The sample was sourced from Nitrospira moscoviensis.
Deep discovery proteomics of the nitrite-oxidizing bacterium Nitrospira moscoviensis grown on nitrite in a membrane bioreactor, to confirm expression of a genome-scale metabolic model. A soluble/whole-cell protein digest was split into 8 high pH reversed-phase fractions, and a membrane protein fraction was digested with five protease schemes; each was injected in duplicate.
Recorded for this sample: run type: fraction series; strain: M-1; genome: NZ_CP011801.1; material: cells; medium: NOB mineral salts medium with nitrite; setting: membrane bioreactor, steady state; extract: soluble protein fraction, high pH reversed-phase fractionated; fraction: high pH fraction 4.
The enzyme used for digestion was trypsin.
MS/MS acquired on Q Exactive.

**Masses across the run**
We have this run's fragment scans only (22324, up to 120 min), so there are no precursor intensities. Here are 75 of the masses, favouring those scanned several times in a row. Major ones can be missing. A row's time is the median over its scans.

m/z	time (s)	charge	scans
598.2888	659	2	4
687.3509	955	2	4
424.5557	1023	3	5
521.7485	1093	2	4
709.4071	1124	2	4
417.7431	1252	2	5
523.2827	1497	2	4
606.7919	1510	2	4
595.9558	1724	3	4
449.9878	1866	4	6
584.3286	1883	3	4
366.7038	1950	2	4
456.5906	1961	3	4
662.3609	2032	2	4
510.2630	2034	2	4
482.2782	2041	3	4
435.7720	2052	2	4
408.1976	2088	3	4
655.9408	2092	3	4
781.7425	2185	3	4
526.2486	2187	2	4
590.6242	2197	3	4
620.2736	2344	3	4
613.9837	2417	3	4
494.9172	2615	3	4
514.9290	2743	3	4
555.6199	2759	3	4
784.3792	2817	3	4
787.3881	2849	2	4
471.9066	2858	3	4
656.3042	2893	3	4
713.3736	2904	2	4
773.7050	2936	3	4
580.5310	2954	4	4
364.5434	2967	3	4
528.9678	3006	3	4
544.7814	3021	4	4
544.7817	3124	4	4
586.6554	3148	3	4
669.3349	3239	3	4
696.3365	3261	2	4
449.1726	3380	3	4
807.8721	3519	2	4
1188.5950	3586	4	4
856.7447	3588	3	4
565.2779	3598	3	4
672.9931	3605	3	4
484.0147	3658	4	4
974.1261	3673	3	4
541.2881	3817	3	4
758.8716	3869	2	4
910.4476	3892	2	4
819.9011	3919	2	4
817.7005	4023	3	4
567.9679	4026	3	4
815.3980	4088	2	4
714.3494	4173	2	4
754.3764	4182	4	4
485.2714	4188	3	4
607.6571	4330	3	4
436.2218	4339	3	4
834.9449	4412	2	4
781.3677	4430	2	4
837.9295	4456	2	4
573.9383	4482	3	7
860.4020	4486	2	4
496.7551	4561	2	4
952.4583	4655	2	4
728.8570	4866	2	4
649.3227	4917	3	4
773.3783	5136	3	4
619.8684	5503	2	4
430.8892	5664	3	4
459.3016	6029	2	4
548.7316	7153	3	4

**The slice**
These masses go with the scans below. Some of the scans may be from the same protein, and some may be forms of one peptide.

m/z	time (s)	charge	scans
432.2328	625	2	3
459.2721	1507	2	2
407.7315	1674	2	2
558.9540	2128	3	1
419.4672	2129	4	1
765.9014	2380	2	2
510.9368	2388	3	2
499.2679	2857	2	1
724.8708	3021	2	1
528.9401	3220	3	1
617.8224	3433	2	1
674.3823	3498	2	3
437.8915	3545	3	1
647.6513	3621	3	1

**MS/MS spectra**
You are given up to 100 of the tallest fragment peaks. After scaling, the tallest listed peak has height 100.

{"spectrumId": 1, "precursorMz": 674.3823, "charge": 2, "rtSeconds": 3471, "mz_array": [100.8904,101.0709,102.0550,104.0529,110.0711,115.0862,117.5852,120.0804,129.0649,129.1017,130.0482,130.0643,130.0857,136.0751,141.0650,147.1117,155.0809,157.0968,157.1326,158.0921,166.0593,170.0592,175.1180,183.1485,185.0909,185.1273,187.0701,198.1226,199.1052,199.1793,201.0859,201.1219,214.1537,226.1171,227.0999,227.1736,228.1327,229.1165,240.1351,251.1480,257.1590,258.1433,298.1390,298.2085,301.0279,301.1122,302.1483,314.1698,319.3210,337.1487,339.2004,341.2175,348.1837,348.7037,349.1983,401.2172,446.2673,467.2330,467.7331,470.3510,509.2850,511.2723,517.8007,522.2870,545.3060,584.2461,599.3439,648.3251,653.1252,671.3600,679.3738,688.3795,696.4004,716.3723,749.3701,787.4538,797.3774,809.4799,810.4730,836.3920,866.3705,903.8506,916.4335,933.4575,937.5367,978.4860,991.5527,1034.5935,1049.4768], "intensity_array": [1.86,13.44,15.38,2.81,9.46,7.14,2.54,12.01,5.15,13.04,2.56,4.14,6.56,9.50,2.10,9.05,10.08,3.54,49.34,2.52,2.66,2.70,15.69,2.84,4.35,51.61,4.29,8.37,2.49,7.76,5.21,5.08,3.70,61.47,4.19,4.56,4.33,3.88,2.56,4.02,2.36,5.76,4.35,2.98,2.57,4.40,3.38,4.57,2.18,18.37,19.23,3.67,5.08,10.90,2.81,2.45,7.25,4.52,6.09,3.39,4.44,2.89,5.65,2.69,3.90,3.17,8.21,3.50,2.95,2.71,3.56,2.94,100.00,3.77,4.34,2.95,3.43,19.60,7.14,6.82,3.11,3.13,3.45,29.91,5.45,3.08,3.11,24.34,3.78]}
Fragment matches:
* 101.0709 = immonium Q
* 102.0550 = immonium E
* 157.1326 = a2
* 158.0921 = y1-NH3
* 175.1180 = y1
* 185.1273 = b2
* 257.1590 = y2-NH3
* 298.1390 = internal AEP
* 314.1698 = b3
* 339.2004 = internal PQL
* 348.7037 = y6++
* 509.2850 = y9-NH3++
* 517.8007 = y9++
* 522.2870 = internal PPEVV
* 599.3439 = y5
* 679.3738 = y6-NH3
* 696.4004 = y6
* 809.4799 = y7
* 937.5367 = y8
* 1034.5935 = y9
Rank 1: LAEPQLPPEVVR
Match confidence: 0.99
Protein: Multidrug efflux system protein (NITMOv2_0025, A0A0K2G6J6)

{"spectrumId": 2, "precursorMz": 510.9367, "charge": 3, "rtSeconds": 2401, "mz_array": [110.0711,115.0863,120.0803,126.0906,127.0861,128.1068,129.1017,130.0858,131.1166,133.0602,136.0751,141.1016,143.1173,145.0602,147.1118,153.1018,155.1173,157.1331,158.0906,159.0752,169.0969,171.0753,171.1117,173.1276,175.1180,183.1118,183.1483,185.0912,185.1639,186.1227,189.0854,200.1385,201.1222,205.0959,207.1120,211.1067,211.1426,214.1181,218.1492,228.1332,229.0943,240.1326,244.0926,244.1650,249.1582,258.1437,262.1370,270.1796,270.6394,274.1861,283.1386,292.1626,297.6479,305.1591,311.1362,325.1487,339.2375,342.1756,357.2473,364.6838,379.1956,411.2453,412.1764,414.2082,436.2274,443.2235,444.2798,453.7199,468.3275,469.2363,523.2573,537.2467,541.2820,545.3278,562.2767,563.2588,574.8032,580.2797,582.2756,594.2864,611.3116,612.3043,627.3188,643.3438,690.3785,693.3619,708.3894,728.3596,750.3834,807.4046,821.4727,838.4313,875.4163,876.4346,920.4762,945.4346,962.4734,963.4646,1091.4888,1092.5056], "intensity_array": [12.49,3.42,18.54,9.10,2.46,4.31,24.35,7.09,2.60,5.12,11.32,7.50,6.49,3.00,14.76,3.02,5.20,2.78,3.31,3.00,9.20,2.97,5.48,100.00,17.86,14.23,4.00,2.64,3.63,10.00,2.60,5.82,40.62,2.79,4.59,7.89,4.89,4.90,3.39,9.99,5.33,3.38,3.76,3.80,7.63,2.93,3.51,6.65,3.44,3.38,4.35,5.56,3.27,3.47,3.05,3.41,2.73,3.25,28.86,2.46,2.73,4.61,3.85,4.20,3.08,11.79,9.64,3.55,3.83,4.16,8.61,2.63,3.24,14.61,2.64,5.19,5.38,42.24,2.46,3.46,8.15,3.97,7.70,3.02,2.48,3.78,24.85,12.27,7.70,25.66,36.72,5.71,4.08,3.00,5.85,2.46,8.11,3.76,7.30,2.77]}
Fragment matches:
* 120.0803 = immonium F
* 158.0906 = y1-NH3
* 175.1180 = y1
* 183.1118 = b2-NH3
* 200.1385 = b2
* 228.1332 = internal IGG
* 240.1326 = internal IGS-H2O
* 258.1437 = internal IGS
* 262.1370 = y4++
* 270.6394 = b5++
* 283.1386 = internal NPA
* 297.6479 = b6-NH3++
* 305.1591 = y2-NH3
* 412.1764 = internal ENPA
* 436.2274 = y3
* 443.2235 = b4
* 469.2363 = internal KENP
* 523.2573 = y4
* 562.2767 = y5-H2O
* 563.2588 = y5-NH3
* 580.2797 = y5
* 594.2864 = b6-NH3
* 611.3116 = b6
* 693.3619 = y6
* 750.3834 = y7
* 807.4046 = y8
* 838.4313 = b9
* 920.4762 = y9
Rank 1: AKENPAIGGIGSNFR
Match confidence: 0.99
Protein: Multidrug efflux system protein (NITMOv2_0025, A0A0K2G6J6)

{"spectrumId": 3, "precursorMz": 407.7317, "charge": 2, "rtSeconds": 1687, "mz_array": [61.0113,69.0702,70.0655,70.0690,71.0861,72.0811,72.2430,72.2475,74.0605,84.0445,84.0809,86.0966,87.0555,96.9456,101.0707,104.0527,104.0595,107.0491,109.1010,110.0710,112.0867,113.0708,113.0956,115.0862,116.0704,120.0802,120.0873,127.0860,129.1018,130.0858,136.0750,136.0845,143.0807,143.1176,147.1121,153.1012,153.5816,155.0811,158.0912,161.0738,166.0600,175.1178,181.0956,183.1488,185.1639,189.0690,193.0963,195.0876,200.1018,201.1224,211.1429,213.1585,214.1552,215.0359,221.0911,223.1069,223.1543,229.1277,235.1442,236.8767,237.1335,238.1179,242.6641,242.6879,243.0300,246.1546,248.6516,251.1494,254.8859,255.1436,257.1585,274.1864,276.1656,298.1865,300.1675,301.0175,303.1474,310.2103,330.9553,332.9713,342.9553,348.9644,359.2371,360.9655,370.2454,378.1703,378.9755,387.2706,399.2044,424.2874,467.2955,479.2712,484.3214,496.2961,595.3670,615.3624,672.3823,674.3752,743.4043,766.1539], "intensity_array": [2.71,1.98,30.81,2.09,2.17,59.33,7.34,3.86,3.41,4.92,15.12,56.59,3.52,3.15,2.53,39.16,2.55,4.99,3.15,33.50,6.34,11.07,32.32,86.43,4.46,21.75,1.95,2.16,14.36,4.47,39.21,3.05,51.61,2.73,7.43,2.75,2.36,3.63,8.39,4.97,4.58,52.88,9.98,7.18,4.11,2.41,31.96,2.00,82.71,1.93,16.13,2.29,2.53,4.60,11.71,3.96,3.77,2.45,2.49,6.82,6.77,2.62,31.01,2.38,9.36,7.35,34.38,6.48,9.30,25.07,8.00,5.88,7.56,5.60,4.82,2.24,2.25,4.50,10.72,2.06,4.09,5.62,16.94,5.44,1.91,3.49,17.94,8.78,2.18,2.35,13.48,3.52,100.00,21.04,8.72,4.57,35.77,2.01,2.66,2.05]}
Fragment matches:
* 70.0655 = immonium P
* 72.0811 = immonium V
* 86.0966 = immonium L/I
* 104.0527 = immonium M
* 112.0867 = immonium R-NH3
* 115.0862 = a2
* 143.0807 = b2
* 158.0912 = y1-NH3
* 161.0738 = internal GM-CO
* 175.1178 = y1
* 183.1488 = internal PL-CO
* 185.1639 = internal LV-CO
* 189.0690 = internal GM
* 200.1018 = b3
* 211.1429 = internal PL
* 213.1585 = internal LV
* 242.6641 = y4++
* 257.1585 = y2-NH3
* 274.1864 = y2
* 310.2103 = internal PLV
* 370.2454 = y3-NH3
* 387.2706 = y3
* 399.2044 = internal GMPL
* 467.2955 = y4-NH3
* 484.3214 = y4
* 615.3624 = y5
* 672.3823 = y6
Rank 1: AAGMPLVR
Match confidence: 0.99
Protein: Multidrug efflux system protein (NITMOv2_0025, A0A0K2G6J6)

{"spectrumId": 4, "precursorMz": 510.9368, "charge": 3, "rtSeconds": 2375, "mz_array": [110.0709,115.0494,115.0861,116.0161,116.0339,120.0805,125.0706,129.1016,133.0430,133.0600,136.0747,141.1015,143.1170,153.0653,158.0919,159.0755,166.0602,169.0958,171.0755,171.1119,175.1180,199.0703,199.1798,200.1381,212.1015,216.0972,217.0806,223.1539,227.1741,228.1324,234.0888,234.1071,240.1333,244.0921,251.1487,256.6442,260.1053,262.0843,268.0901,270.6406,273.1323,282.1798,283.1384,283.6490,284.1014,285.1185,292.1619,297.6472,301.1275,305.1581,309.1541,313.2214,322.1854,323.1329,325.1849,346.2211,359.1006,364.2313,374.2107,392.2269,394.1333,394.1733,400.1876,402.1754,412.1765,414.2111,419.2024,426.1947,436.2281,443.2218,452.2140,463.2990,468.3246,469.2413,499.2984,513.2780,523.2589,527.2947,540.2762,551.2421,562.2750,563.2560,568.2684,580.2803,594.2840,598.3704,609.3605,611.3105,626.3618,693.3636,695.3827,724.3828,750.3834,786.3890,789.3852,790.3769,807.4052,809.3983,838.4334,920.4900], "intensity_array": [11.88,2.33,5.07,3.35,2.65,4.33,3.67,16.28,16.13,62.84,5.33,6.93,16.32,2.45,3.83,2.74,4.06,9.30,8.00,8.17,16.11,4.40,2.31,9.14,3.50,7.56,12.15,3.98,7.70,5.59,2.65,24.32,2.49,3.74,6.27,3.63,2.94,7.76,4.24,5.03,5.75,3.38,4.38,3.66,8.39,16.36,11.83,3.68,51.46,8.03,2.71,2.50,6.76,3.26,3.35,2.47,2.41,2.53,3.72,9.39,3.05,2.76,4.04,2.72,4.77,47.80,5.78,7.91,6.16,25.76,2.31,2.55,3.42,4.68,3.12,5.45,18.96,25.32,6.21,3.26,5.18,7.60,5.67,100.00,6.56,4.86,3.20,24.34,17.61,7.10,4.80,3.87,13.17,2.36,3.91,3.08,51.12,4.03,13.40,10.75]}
Same precursor as scan 2 and at about the same time. The peaks in common include scan 2's y1, y3, y4, y5, y6, y7, y8 and y9.
Fragment matches:
* 120.0805 = immonium F
* 158.0919 = y1-NH3
* 175.1180 = y1
* 200.1381 = b2
* 228.1324 = internal IGG
* 270.6406 = b5++
* 282.1798 = internal PAI
* 283.1384 = internal NPA
* 297.6472 = b6-NH3++
* 305.1581 = y2-NH3
* 322.1854 = y2
* 419.2024 = y3-NH3
* 426.1947 = b4-NH3
* 436.2281 = y3
* 443.2218 = b4
* 469.2413 = internal KENP
* 523.2589 = y4
* 540.2762 = b5
* 562.2750 = y5-H2O
* 563.2560 = y5-NH3
* 580.2803 = y5
* 594.2840 = b6-NH3
* 611.3105 = b6
* 693.3636 = y6
* 750.3834 = y7
* 790.3769 = y8-NH3
* 807.4052 = y8
* 838.4334 = b9
* 920.4900 = y9
Rank 1: AKENPAIGGIGSNFR
Match confidence: 0.99
Protein: Multidrug efflux system protein (NITMOv2_0025, A0A0K2G6J6)

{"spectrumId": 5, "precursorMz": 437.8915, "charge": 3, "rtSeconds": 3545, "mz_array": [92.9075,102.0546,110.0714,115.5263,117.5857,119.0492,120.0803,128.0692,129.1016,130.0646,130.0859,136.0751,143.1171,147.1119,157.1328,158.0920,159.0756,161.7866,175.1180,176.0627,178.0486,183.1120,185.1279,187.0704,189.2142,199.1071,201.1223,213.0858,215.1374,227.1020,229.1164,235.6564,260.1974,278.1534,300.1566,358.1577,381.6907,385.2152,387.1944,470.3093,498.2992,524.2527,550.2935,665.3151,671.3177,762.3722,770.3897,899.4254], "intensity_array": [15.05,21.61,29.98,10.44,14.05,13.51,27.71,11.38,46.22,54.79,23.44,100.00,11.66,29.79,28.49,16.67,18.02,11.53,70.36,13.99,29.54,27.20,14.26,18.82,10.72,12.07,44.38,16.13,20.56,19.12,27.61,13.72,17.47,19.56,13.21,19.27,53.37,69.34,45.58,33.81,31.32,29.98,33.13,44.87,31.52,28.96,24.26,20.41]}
Fragment matches:
* 102.0546 = immonium E
* 110.0714 = immonium H
* 120.0803 = immonium F
* 158.0920 = y1-NH3
* 175.1180 = y1
* 201.1223 = a2
* 229.1164 = b2
* 300.1566 = b3
* 387.1944 = y3
* 524.2527 = y4
* 671.3177 = y5
* 770.3897 = y6
* 899.4254 = y7
Rank 1: LDALEVFHPDR
Match confidence: 0.99
Protein: Signal recognition particle protein (ffh, A0A0K2GG99)

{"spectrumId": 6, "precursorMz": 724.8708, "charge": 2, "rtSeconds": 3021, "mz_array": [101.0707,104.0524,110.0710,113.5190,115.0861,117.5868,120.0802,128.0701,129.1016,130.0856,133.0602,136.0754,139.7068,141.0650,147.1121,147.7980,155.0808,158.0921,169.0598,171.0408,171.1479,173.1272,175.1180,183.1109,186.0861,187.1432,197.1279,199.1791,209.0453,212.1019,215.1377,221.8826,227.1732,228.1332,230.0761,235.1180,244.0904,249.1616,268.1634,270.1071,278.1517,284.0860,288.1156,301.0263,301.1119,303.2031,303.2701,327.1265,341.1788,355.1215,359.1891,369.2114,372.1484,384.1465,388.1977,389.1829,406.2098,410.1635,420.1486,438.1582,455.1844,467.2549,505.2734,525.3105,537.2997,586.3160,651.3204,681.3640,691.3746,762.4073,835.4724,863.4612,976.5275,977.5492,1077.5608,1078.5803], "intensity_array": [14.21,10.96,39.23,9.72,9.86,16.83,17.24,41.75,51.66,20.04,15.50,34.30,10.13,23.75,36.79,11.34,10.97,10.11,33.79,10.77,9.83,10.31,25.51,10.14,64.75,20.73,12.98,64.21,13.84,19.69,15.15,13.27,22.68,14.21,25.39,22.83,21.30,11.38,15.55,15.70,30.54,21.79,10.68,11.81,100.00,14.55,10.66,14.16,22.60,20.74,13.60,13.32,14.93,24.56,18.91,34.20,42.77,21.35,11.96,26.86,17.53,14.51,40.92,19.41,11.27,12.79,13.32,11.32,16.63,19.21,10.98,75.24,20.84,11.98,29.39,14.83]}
Fragment matches:
* 101.0707 = immonium Q
* 104.0524 = immonium M
* 129.1016 = y1-H2O
* 130.0856 = y1-NH3
* 147.1121 = y1
* 158.0921 = a2
* 169.0598 = b2-NH3
* 186.0861 = b2
* 270.1071 = internal DAT-H2O
* 278.1517 = y2
* 284.0860 = b3-NH3
* 288.1156 = internal DAT
* 301.1119 = b3
* 355.1215 = b4-NH3
* 359.1891 = internal TASV
* 372.1484 = b4
* 388.1977 = y3-H2O
* 389.1829 = y3-NH3
* 406.2098 = y3
* 455.1844 = b5-H2O
* 505.2734 = y4
* 691.3746 = y6
* 762.4073 = y7
* 863.4612 = y8
Rank 1: ANDATITASVVQMK
Match confidence: 0.99
Protein: Stress-induced protein (NITMOv2_2080, A0A0K2GD28)

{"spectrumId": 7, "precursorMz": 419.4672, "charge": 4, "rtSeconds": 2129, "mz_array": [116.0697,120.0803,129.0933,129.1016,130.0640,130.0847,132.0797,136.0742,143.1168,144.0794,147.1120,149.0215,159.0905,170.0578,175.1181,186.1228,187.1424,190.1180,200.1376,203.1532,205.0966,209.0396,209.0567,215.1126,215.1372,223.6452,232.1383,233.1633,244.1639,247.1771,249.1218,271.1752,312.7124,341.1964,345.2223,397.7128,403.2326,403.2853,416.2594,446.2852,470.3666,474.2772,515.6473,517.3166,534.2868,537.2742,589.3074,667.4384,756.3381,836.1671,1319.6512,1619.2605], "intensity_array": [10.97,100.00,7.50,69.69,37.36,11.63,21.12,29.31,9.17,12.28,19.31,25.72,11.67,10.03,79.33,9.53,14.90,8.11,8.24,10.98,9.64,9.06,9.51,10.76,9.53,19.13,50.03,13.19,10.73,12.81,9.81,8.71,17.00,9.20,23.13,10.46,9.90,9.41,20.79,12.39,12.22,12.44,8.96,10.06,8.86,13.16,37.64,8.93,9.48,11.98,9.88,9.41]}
Fragment matches:
* 120.0803 = immonium F
* 144.0794 = b2-NH3++
* 175.1181 = y1
* 215.1126 = y2-NH3
* 232.1383 = y2
* 345.2223 = y3
* 416.2594 = y4
* 446.2852 = a4
* 474.2772 = b4
* 589.3074 = b5
Rank 1: FRGLDPSKQDDAIGR
Match confidence: 0.90
Protein: Dyp-type peroxidase (NITMOv2_0083, A0A0K2G6G9)

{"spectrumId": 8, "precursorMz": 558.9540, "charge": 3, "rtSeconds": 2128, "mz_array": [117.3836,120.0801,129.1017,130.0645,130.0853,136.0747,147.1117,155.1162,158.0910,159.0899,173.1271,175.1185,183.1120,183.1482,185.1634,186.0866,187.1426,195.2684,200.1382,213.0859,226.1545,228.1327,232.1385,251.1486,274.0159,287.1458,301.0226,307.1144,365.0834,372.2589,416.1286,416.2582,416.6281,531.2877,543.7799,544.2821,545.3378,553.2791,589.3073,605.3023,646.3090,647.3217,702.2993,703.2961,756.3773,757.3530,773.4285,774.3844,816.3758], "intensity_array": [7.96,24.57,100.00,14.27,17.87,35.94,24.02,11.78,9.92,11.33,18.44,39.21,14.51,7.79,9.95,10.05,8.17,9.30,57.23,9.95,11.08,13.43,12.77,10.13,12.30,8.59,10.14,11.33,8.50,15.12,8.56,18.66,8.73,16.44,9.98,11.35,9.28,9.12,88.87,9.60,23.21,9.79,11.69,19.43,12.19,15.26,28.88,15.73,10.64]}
The same neutral mass as scan 7, at another charge and at about the same time. Shared peaks include scan 7's b5, y1, y2 and y4.
Fragment matches:
* 120.0801 = immonium F
* 158.0910 = y1-NH3
* 175.1185 = y1
* 232.1385 = y2
* 287.1458 = b2-NH3
* 416.2582 = y4
* 531.2877 = y5
* 543.7799 = y10++
* 544.2821 = y10++ isotope
* 553.2791 = precursor-NH3+++
* 589.3073 = b5
* 646.3090 = y6
* 756.3773 = b7-NH3
* 757.3530 = y7-NH3
* 774.3844 = y7
Rank 1: FRGLDPSKQDDAIGR
Match confidence: 0.99
Protein: Dyp-type peroxidase (NITMOv2_0083, A0A0K2G6G9)

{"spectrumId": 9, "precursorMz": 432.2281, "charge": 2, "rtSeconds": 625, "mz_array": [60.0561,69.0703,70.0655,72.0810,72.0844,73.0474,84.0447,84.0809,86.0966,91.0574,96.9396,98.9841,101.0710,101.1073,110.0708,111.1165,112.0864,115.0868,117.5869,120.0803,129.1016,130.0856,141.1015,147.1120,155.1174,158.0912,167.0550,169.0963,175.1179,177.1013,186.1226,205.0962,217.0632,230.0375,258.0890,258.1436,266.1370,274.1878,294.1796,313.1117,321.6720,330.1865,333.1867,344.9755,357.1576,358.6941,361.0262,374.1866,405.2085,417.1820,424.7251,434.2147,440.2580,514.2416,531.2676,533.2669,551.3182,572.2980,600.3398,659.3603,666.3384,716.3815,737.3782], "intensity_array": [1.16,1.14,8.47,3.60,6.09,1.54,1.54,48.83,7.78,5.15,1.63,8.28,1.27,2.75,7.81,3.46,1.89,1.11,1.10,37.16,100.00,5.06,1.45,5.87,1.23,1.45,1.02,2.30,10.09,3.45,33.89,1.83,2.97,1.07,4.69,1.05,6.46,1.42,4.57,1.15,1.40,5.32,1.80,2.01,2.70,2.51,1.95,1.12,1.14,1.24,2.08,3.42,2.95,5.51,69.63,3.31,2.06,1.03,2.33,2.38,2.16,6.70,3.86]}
Fragment matches:
* 70.0655 = immonium P
* 72.0810 = immonium V
* 84.0809 = immonium K-NH3
* 101.1073 = immonium K
* 112.0864 = immonium R-NH3
* 120.0803 = immonium F
* 158.0912 = y1-NH3
* 175.1179 = y1
* 177.1013 = a2
* 205.0962 = b2
* 266.1370 = y4++
* 274.1878 = y2
* 321.6720 = y5-NH3++
* 330.1865 = y5++
* 333.1867 = b3
* 357.1576 = internal PC(+57.02)V
* 358.6941 = y6++
* 434.2147 = y3
* 514.2416 = y4-NH3
* 531.2676 = y4
* 659.3603 = y5
* 716.3815 = y6
Rank 1: FGKPC(+57.02)VR
Match confidence: 0.99
Protein: DUF433 domain-containing protein (NITMOv2_3592, A0A0K2GGM4)

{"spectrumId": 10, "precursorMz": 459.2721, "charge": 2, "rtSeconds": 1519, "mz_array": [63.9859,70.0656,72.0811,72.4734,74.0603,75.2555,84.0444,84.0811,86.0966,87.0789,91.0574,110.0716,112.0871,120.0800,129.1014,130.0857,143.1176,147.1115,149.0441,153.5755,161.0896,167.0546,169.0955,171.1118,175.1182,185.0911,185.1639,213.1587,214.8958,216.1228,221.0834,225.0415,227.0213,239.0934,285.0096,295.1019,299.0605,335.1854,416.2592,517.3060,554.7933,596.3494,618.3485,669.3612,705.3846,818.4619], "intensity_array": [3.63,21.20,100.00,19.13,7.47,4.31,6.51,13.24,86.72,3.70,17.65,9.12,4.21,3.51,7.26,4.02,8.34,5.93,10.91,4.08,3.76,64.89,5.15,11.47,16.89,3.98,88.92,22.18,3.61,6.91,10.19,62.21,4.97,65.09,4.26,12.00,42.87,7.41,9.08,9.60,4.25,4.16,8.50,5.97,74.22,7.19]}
Fragment matches:
* 72.0811 = immonium V
* 74.0603 = immonium T
* 86.0966 = immonium L/I
* 112.0871 = immonium R-NH3
* 143.1176 = internal GL-CO
* 171.1118 = internal GL
* 175.1182 = y1
* 185.1639 = a2
* 213.1587 = b2
* 416.2592 = y4
* 517.3060 = y5
* 618.3485 = y6
* 705.3846 = y7
* 818.4619 = y8
Rank 1: VLSTTAGLR
Match confidence: 0.99
Protein: Putative 2-octaprenyl-3-methyl-6-methoxy-1, 4-benzoquinol hydroxylase (NITMOv2_2393, A0A0K2GCY0)

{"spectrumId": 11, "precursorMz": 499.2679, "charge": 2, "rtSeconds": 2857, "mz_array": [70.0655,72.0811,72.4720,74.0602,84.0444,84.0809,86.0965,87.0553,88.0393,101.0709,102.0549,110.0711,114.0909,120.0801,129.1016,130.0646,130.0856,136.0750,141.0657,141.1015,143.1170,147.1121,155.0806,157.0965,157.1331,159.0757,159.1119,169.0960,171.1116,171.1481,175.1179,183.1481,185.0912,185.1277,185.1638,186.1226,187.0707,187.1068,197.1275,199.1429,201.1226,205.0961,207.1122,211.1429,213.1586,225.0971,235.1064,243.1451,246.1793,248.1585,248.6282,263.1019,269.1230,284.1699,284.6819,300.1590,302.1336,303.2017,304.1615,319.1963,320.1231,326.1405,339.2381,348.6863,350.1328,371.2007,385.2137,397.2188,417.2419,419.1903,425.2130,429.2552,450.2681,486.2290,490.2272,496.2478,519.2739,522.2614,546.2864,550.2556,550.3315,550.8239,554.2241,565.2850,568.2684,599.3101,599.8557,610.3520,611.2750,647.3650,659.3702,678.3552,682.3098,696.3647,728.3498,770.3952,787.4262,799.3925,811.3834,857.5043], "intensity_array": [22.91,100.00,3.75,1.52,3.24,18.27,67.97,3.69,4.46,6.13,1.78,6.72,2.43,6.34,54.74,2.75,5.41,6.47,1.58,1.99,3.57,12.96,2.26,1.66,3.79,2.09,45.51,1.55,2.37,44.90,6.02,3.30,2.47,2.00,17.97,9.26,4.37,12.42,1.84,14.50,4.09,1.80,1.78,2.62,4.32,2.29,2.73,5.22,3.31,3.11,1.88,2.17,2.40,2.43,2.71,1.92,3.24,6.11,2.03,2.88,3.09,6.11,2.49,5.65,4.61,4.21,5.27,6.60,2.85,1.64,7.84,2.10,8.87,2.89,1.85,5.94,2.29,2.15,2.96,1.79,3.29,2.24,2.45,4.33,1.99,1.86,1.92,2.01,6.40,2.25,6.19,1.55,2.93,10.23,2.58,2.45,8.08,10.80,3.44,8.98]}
Fragment matches:
* 72.0811 = immonium V
* 84.0809 = immonium K-NH3
* 88.0393 = immonium D
* 120.0801 = immonium F
* 129.1016 = y1-H2O
* 130.0856 = y1-NH3
* 136.0750 = immonium Y
* 147.1121 = y1
* 171.1481 = a2
* 199.1429 = b2
* 246.1793 = y2
* 303.2017 = y3
* 304.1615 = internal FGV
* 320.1231 = internal DFG
* 350.1328 = internal AYD
* 419.1903 = internal DFGV
* 450.2681 = y4
* 728.3498 = y6
* 799.3925 = y7
Rank 1: VVAYDFGVK
Match confidence: 0.99
Protein: Carbamoyl phosphate synthase small chain (carA, A0A0K2GGG2)

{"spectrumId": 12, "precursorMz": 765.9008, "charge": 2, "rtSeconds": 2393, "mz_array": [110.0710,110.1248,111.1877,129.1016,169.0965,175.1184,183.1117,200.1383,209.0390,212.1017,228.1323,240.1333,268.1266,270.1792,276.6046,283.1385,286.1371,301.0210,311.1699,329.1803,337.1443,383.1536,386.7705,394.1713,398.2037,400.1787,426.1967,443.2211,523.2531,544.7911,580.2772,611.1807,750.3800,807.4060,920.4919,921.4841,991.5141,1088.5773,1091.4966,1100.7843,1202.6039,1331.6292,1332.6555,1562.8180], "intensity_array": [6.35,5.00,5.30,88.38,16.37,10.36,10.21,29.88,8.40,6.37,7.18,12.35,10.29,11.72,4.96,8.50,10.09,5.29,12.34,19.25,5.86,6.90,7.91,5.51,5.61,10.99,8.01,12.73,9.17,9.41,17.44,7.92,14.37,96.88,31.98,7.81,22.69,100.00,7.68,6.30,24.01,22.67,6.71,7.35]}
Same neutral mass as scan 2, in a different charge state and at about the same time. Shared peaks include that scan's b2, b4, y1, y4, y5, y7, y8 and y9.
Fragment matches:
* 169.0965 = internal PA
* 175.1184 = y1
* 183.1117 = b2-NH3
* 200.1383 = b2
* 212.1017 = internal NP
* 228.1323 = internal IGG
* 283.1385 = internal NPA
* 311.1699 = b3-H2O
* 329.1803 = b3
* 426.1967 = b4-NH3
* 443.2211 = b4
* 523.2531 = y4
* 544.7911 = y11++
* 580.2772 = y5
* 750.3800 = y7
* 807.4060 = y8
* 920.4919 = y9
* 991.5141 = y10
* 1088.5773 = y11
* 1202.6039 = y12
Rank 1: AKENPAIGGIGSNFR
Match confidence: 0.99
Protein: Multidrug efflux system protein (NITMOv2_0025, A0A0K2G6J6)

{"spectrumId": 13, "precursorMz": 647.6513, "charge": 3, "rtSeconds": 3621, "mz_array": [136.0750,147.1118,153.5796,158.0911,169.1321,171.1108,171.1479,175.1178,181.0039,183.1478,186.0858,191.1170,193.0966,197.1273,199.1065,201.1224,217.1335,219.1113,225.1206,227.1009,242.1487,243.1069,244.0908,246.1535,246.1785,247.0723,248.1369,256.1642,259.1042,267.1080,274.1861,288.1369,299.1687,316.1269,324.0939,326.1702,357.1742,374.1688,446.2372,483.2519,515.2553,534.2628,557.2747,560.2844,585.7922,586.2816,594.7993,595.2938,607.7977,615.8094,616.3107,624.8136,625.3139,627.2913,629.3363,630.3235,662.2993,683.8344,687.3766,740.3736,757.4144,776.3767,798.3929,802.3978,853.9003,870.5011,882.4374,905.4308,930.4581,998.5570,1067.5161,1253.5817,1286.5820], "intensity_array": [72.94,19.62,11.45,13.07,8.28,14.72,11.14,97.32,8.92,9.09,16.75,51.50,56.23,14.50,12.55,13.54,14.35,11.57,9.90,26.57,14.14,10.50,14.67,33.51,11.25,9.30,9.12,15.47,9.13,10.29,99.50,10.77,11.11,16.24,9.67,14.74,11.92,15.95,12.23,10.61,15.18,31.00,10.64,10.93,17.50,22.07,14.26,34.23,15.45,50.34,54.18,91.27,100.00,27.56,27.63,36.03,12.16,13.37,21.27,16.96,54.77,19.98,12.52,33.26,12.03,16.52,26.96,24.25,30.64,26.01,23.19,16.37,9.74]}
Fragment matches:
* 158.0911 = y1-NH3
* 175.1178 = y1
* 191.1170 = a2
* 219.1113 = b2
* 242.1487 = internal AAV
* 246.1535 = y2
* 357.1742 = internal QDL
* 446.2372 = y4
* 534.2628 = y10++
* 557.2747 = b5-H2O
* 627.2913 = y12++
* 683.8344 = y13++
* 687.3766 = y7
* 740.3736 = y14++
* 802.3978 = y8
* 930.4581 = y9
* 1067.5161 = y10
* 1253.5817 = y12
Rank 1: AFQDLLGEHQDAAVAEAR
Match confidence: 0.99
Protein: CYTH and CHAD domain-containing protein (NITMOv2_4734, A0A0K2GJH4)

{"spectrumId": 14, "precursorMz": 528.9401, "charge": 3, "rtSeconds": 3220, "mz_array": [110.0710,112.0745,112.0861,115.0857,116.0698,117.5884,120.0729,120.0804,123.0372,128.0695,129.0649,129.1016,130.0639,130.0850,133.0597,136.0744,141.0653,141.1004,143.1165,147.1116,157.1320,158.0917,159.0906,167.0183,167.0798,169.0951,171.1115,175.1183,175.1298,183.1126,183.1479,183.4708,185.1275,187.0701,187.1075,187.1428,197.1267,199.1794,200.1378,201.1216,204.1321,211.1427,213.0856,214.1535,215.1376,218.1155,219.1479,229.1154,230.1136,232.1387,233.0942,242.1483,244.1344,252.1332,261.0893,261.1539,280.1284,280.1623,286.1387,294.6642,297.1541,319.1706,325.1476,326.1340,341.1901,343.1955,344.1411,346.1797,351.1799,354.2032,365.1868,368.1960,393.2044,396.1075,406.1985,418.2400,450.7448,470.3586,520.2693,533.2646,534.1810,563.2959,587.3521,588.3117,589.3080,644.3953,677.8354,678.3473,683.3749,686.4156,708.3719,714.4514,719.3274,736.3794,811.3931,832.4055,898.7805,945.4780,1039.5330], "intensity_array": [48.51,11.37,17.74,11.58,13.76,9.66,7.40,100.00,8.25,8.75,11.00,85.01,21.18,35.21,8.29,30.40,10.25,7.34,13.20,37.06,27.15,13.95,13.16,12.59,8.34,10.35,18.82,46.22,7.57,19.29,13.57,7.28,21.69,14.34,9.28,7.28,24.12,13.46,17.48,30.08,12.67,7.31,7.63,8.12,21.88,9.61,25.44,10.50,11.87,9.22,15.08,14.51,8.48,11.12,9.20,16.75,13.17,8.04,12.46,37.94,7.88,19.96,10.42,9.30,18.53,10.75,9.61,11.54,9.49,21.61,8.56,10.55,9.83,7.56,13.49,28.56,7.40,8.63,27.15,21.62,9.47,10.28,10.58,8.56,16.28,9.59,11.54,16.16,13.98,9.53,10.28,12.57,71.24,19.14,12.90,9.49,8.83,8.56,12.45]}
Fragment matches:
* 110.0710 = immonium H
* 112.0861 = immonium R-NH3
* 120.0804 = immonium F
* 158.0917 = y1-NH3
* 175.1183 = y1
* 214.1535 = a2
* 232.1387 = y2
* 242.1483 = b2
* 294.6642 = b5-H2O++
* 319.1706 = y3
* 326.1340 = internal EDV-H2O
* 344.1411 = internal EDV
* 368.1960 = b6-H2O++
* 418.2400 = y4
* 533.2646 = y5
* 589.3080 = b5-NH3
* 719.3274 = y7
* 736.3794 = b6-NH3
* 832.4055 = y8
Rank 1: QILHNFIGEDVSGR
Match confidence: 0.99
Protein: Uncharacterized protein (NITMOv2_2530, A0A0K2GDC5)

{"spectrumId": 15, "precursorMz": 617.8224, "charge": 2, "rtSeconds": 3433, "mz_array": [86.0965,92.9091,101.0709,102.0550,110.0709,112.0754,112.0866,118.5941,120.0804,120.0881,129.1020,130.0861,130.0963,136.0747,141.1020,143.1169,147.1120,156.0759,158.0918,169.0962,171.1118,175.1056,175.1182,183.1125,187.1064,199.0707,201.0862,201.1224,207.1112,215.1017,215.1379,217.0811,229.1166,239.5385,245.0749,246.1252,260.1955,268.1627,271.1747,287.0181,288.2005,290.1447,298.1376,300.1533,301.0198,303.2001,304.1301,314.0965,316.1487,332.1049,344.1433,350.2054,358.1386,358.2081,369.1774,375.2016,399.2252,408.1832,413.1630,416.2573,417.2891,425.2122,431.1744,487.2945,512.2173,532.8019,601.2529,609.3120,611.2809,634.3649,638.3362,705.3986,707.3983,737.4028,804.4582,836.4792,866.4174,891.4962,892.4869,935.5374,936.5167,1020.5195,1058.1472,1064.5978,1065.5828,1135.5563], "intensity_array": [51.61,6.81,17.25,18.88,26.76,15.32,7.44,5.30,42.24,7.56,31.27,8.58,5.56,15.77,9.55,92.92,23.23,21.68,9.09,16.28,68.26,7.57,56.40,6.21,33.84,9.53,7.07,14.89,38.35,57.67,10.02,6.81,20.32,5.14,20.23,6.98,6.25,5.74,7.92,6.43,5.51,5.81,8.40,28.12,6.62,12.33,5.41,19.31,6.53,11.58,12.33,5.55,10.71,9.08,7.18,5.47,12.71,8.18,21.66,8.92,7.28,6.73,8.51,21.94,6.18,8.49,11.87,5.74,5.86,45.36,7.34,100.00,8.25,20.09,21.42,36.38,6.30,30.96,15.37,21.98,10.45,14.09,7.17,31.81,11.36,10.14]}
Fragment matches:
* 86.0965 = immonium L/I
* 101.0709 = immonium Q
* 102.0550 = immonium E
* 112.0866 = immonium R-NH3
* 120.0804 = immonium F
* 158.0918 = y1-NH3
* 175.1182 = y1
* 187.1064 = a2
* 215.1017 = b2
* 271.1747 = y2-NH3
* 288.2005 = y2
* 314.0965 = internal DES-H2O
* 316.1487 = a3
* 332.1049 = internal DES
* 344.1433 = b3
* 399.2252 = y3-NH3
* 413.1630 = b4-H2O
* 416.2573 = y3
* 431.1744 = b4
* 487.2945 = y4
* 609.3120 = precursor-NH3++
* 634.3649 = y5
* 705.3986 = y6
* 804.4582 = y7
* 891.4962 = y8
* 1135.5563 = y10
Rank 1: VDESVAFAQLR
Match confidence: 0.99
Protein: Outer membrane lipoprotein, Slp family (NITMOv2_2658, A0A0K2GDN9)

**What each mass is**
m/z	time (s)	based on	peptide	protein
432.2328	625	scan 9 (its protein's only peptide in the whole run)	FGKPC(+57.02)VR	DUF433 domain-containing protein (A0A0K2GGM4) (rests on one peptide)
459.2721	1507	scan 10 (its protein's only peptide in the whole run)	VLSTTAGLR	Putative 2-octaprenyl-3-methyl-6-methoxy-1, 4-benzoquinol hydroxylase (A0A0K2GCY0) (rests on one peptide)
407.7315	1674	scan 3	AAGMPLVR	Multidrug efflux system protein (A0A0K2G6J6)
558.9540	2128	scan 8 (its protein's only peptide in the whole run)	FRGLDPSKQDDAIGR	Dyp-type peroxidase (A0A0K2G6G9) (rests on one peptide)
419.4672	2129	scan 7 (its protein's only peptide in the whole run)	FRGLDPSKQDDAIGR	Dyp-type peroxidase (A0A0K2G6G9) (rests on one peptide)
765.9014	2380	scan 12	AKENPAIGGIGSNFR	Multidrug efflux system protein (A0A0K2G6J6)
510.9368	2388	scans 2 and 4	AKENPAIGGIGSNFR	Multidrug efflux system protein (A0A0K2G6J6)
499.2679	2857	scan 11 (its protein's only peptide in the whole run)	VVAYDFGVK	carA (rests on one peptide)
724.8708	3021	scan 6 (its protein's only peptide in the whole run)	ANDATITASVVQMK	Stress-induced protein (A0A0K2GD28) (rests on one peptide)
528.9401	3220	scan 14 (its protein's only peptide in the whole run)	QILHNFIGEDVSGR	Uncharacterized protein (A0A0K2GDC5) (rests on one peptide)
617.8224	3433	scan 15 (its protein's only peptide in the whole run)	VDESVAFAQLR	Outer membrane lipoprotein, Slp family (A0A0K2GDN9) (rests on one peptide)
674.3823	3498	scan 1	LAEPQLPPEVVR	Multidrug efflux system protein (A0A0K2G6J6)
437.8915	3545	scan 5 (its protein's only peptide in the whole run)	LDALEVFHPDR	ffh (rests on one peptide)
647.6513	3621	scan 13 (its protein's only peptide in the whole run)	AFQDLLGEHQDAAVAEAR	CYTH and CHAD domain-containing protein (A0A0K2GJH4) (rests on one peptide)

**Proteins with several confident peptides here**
- Scans 1, 2, 3, 4 and 12: 3 peptides of Multidrug efflux system protein (NITMOv2_0025, A0A0K2G6J6). These scans cover residues 114-125, 703-717 and 973-980 of its 1084 residues.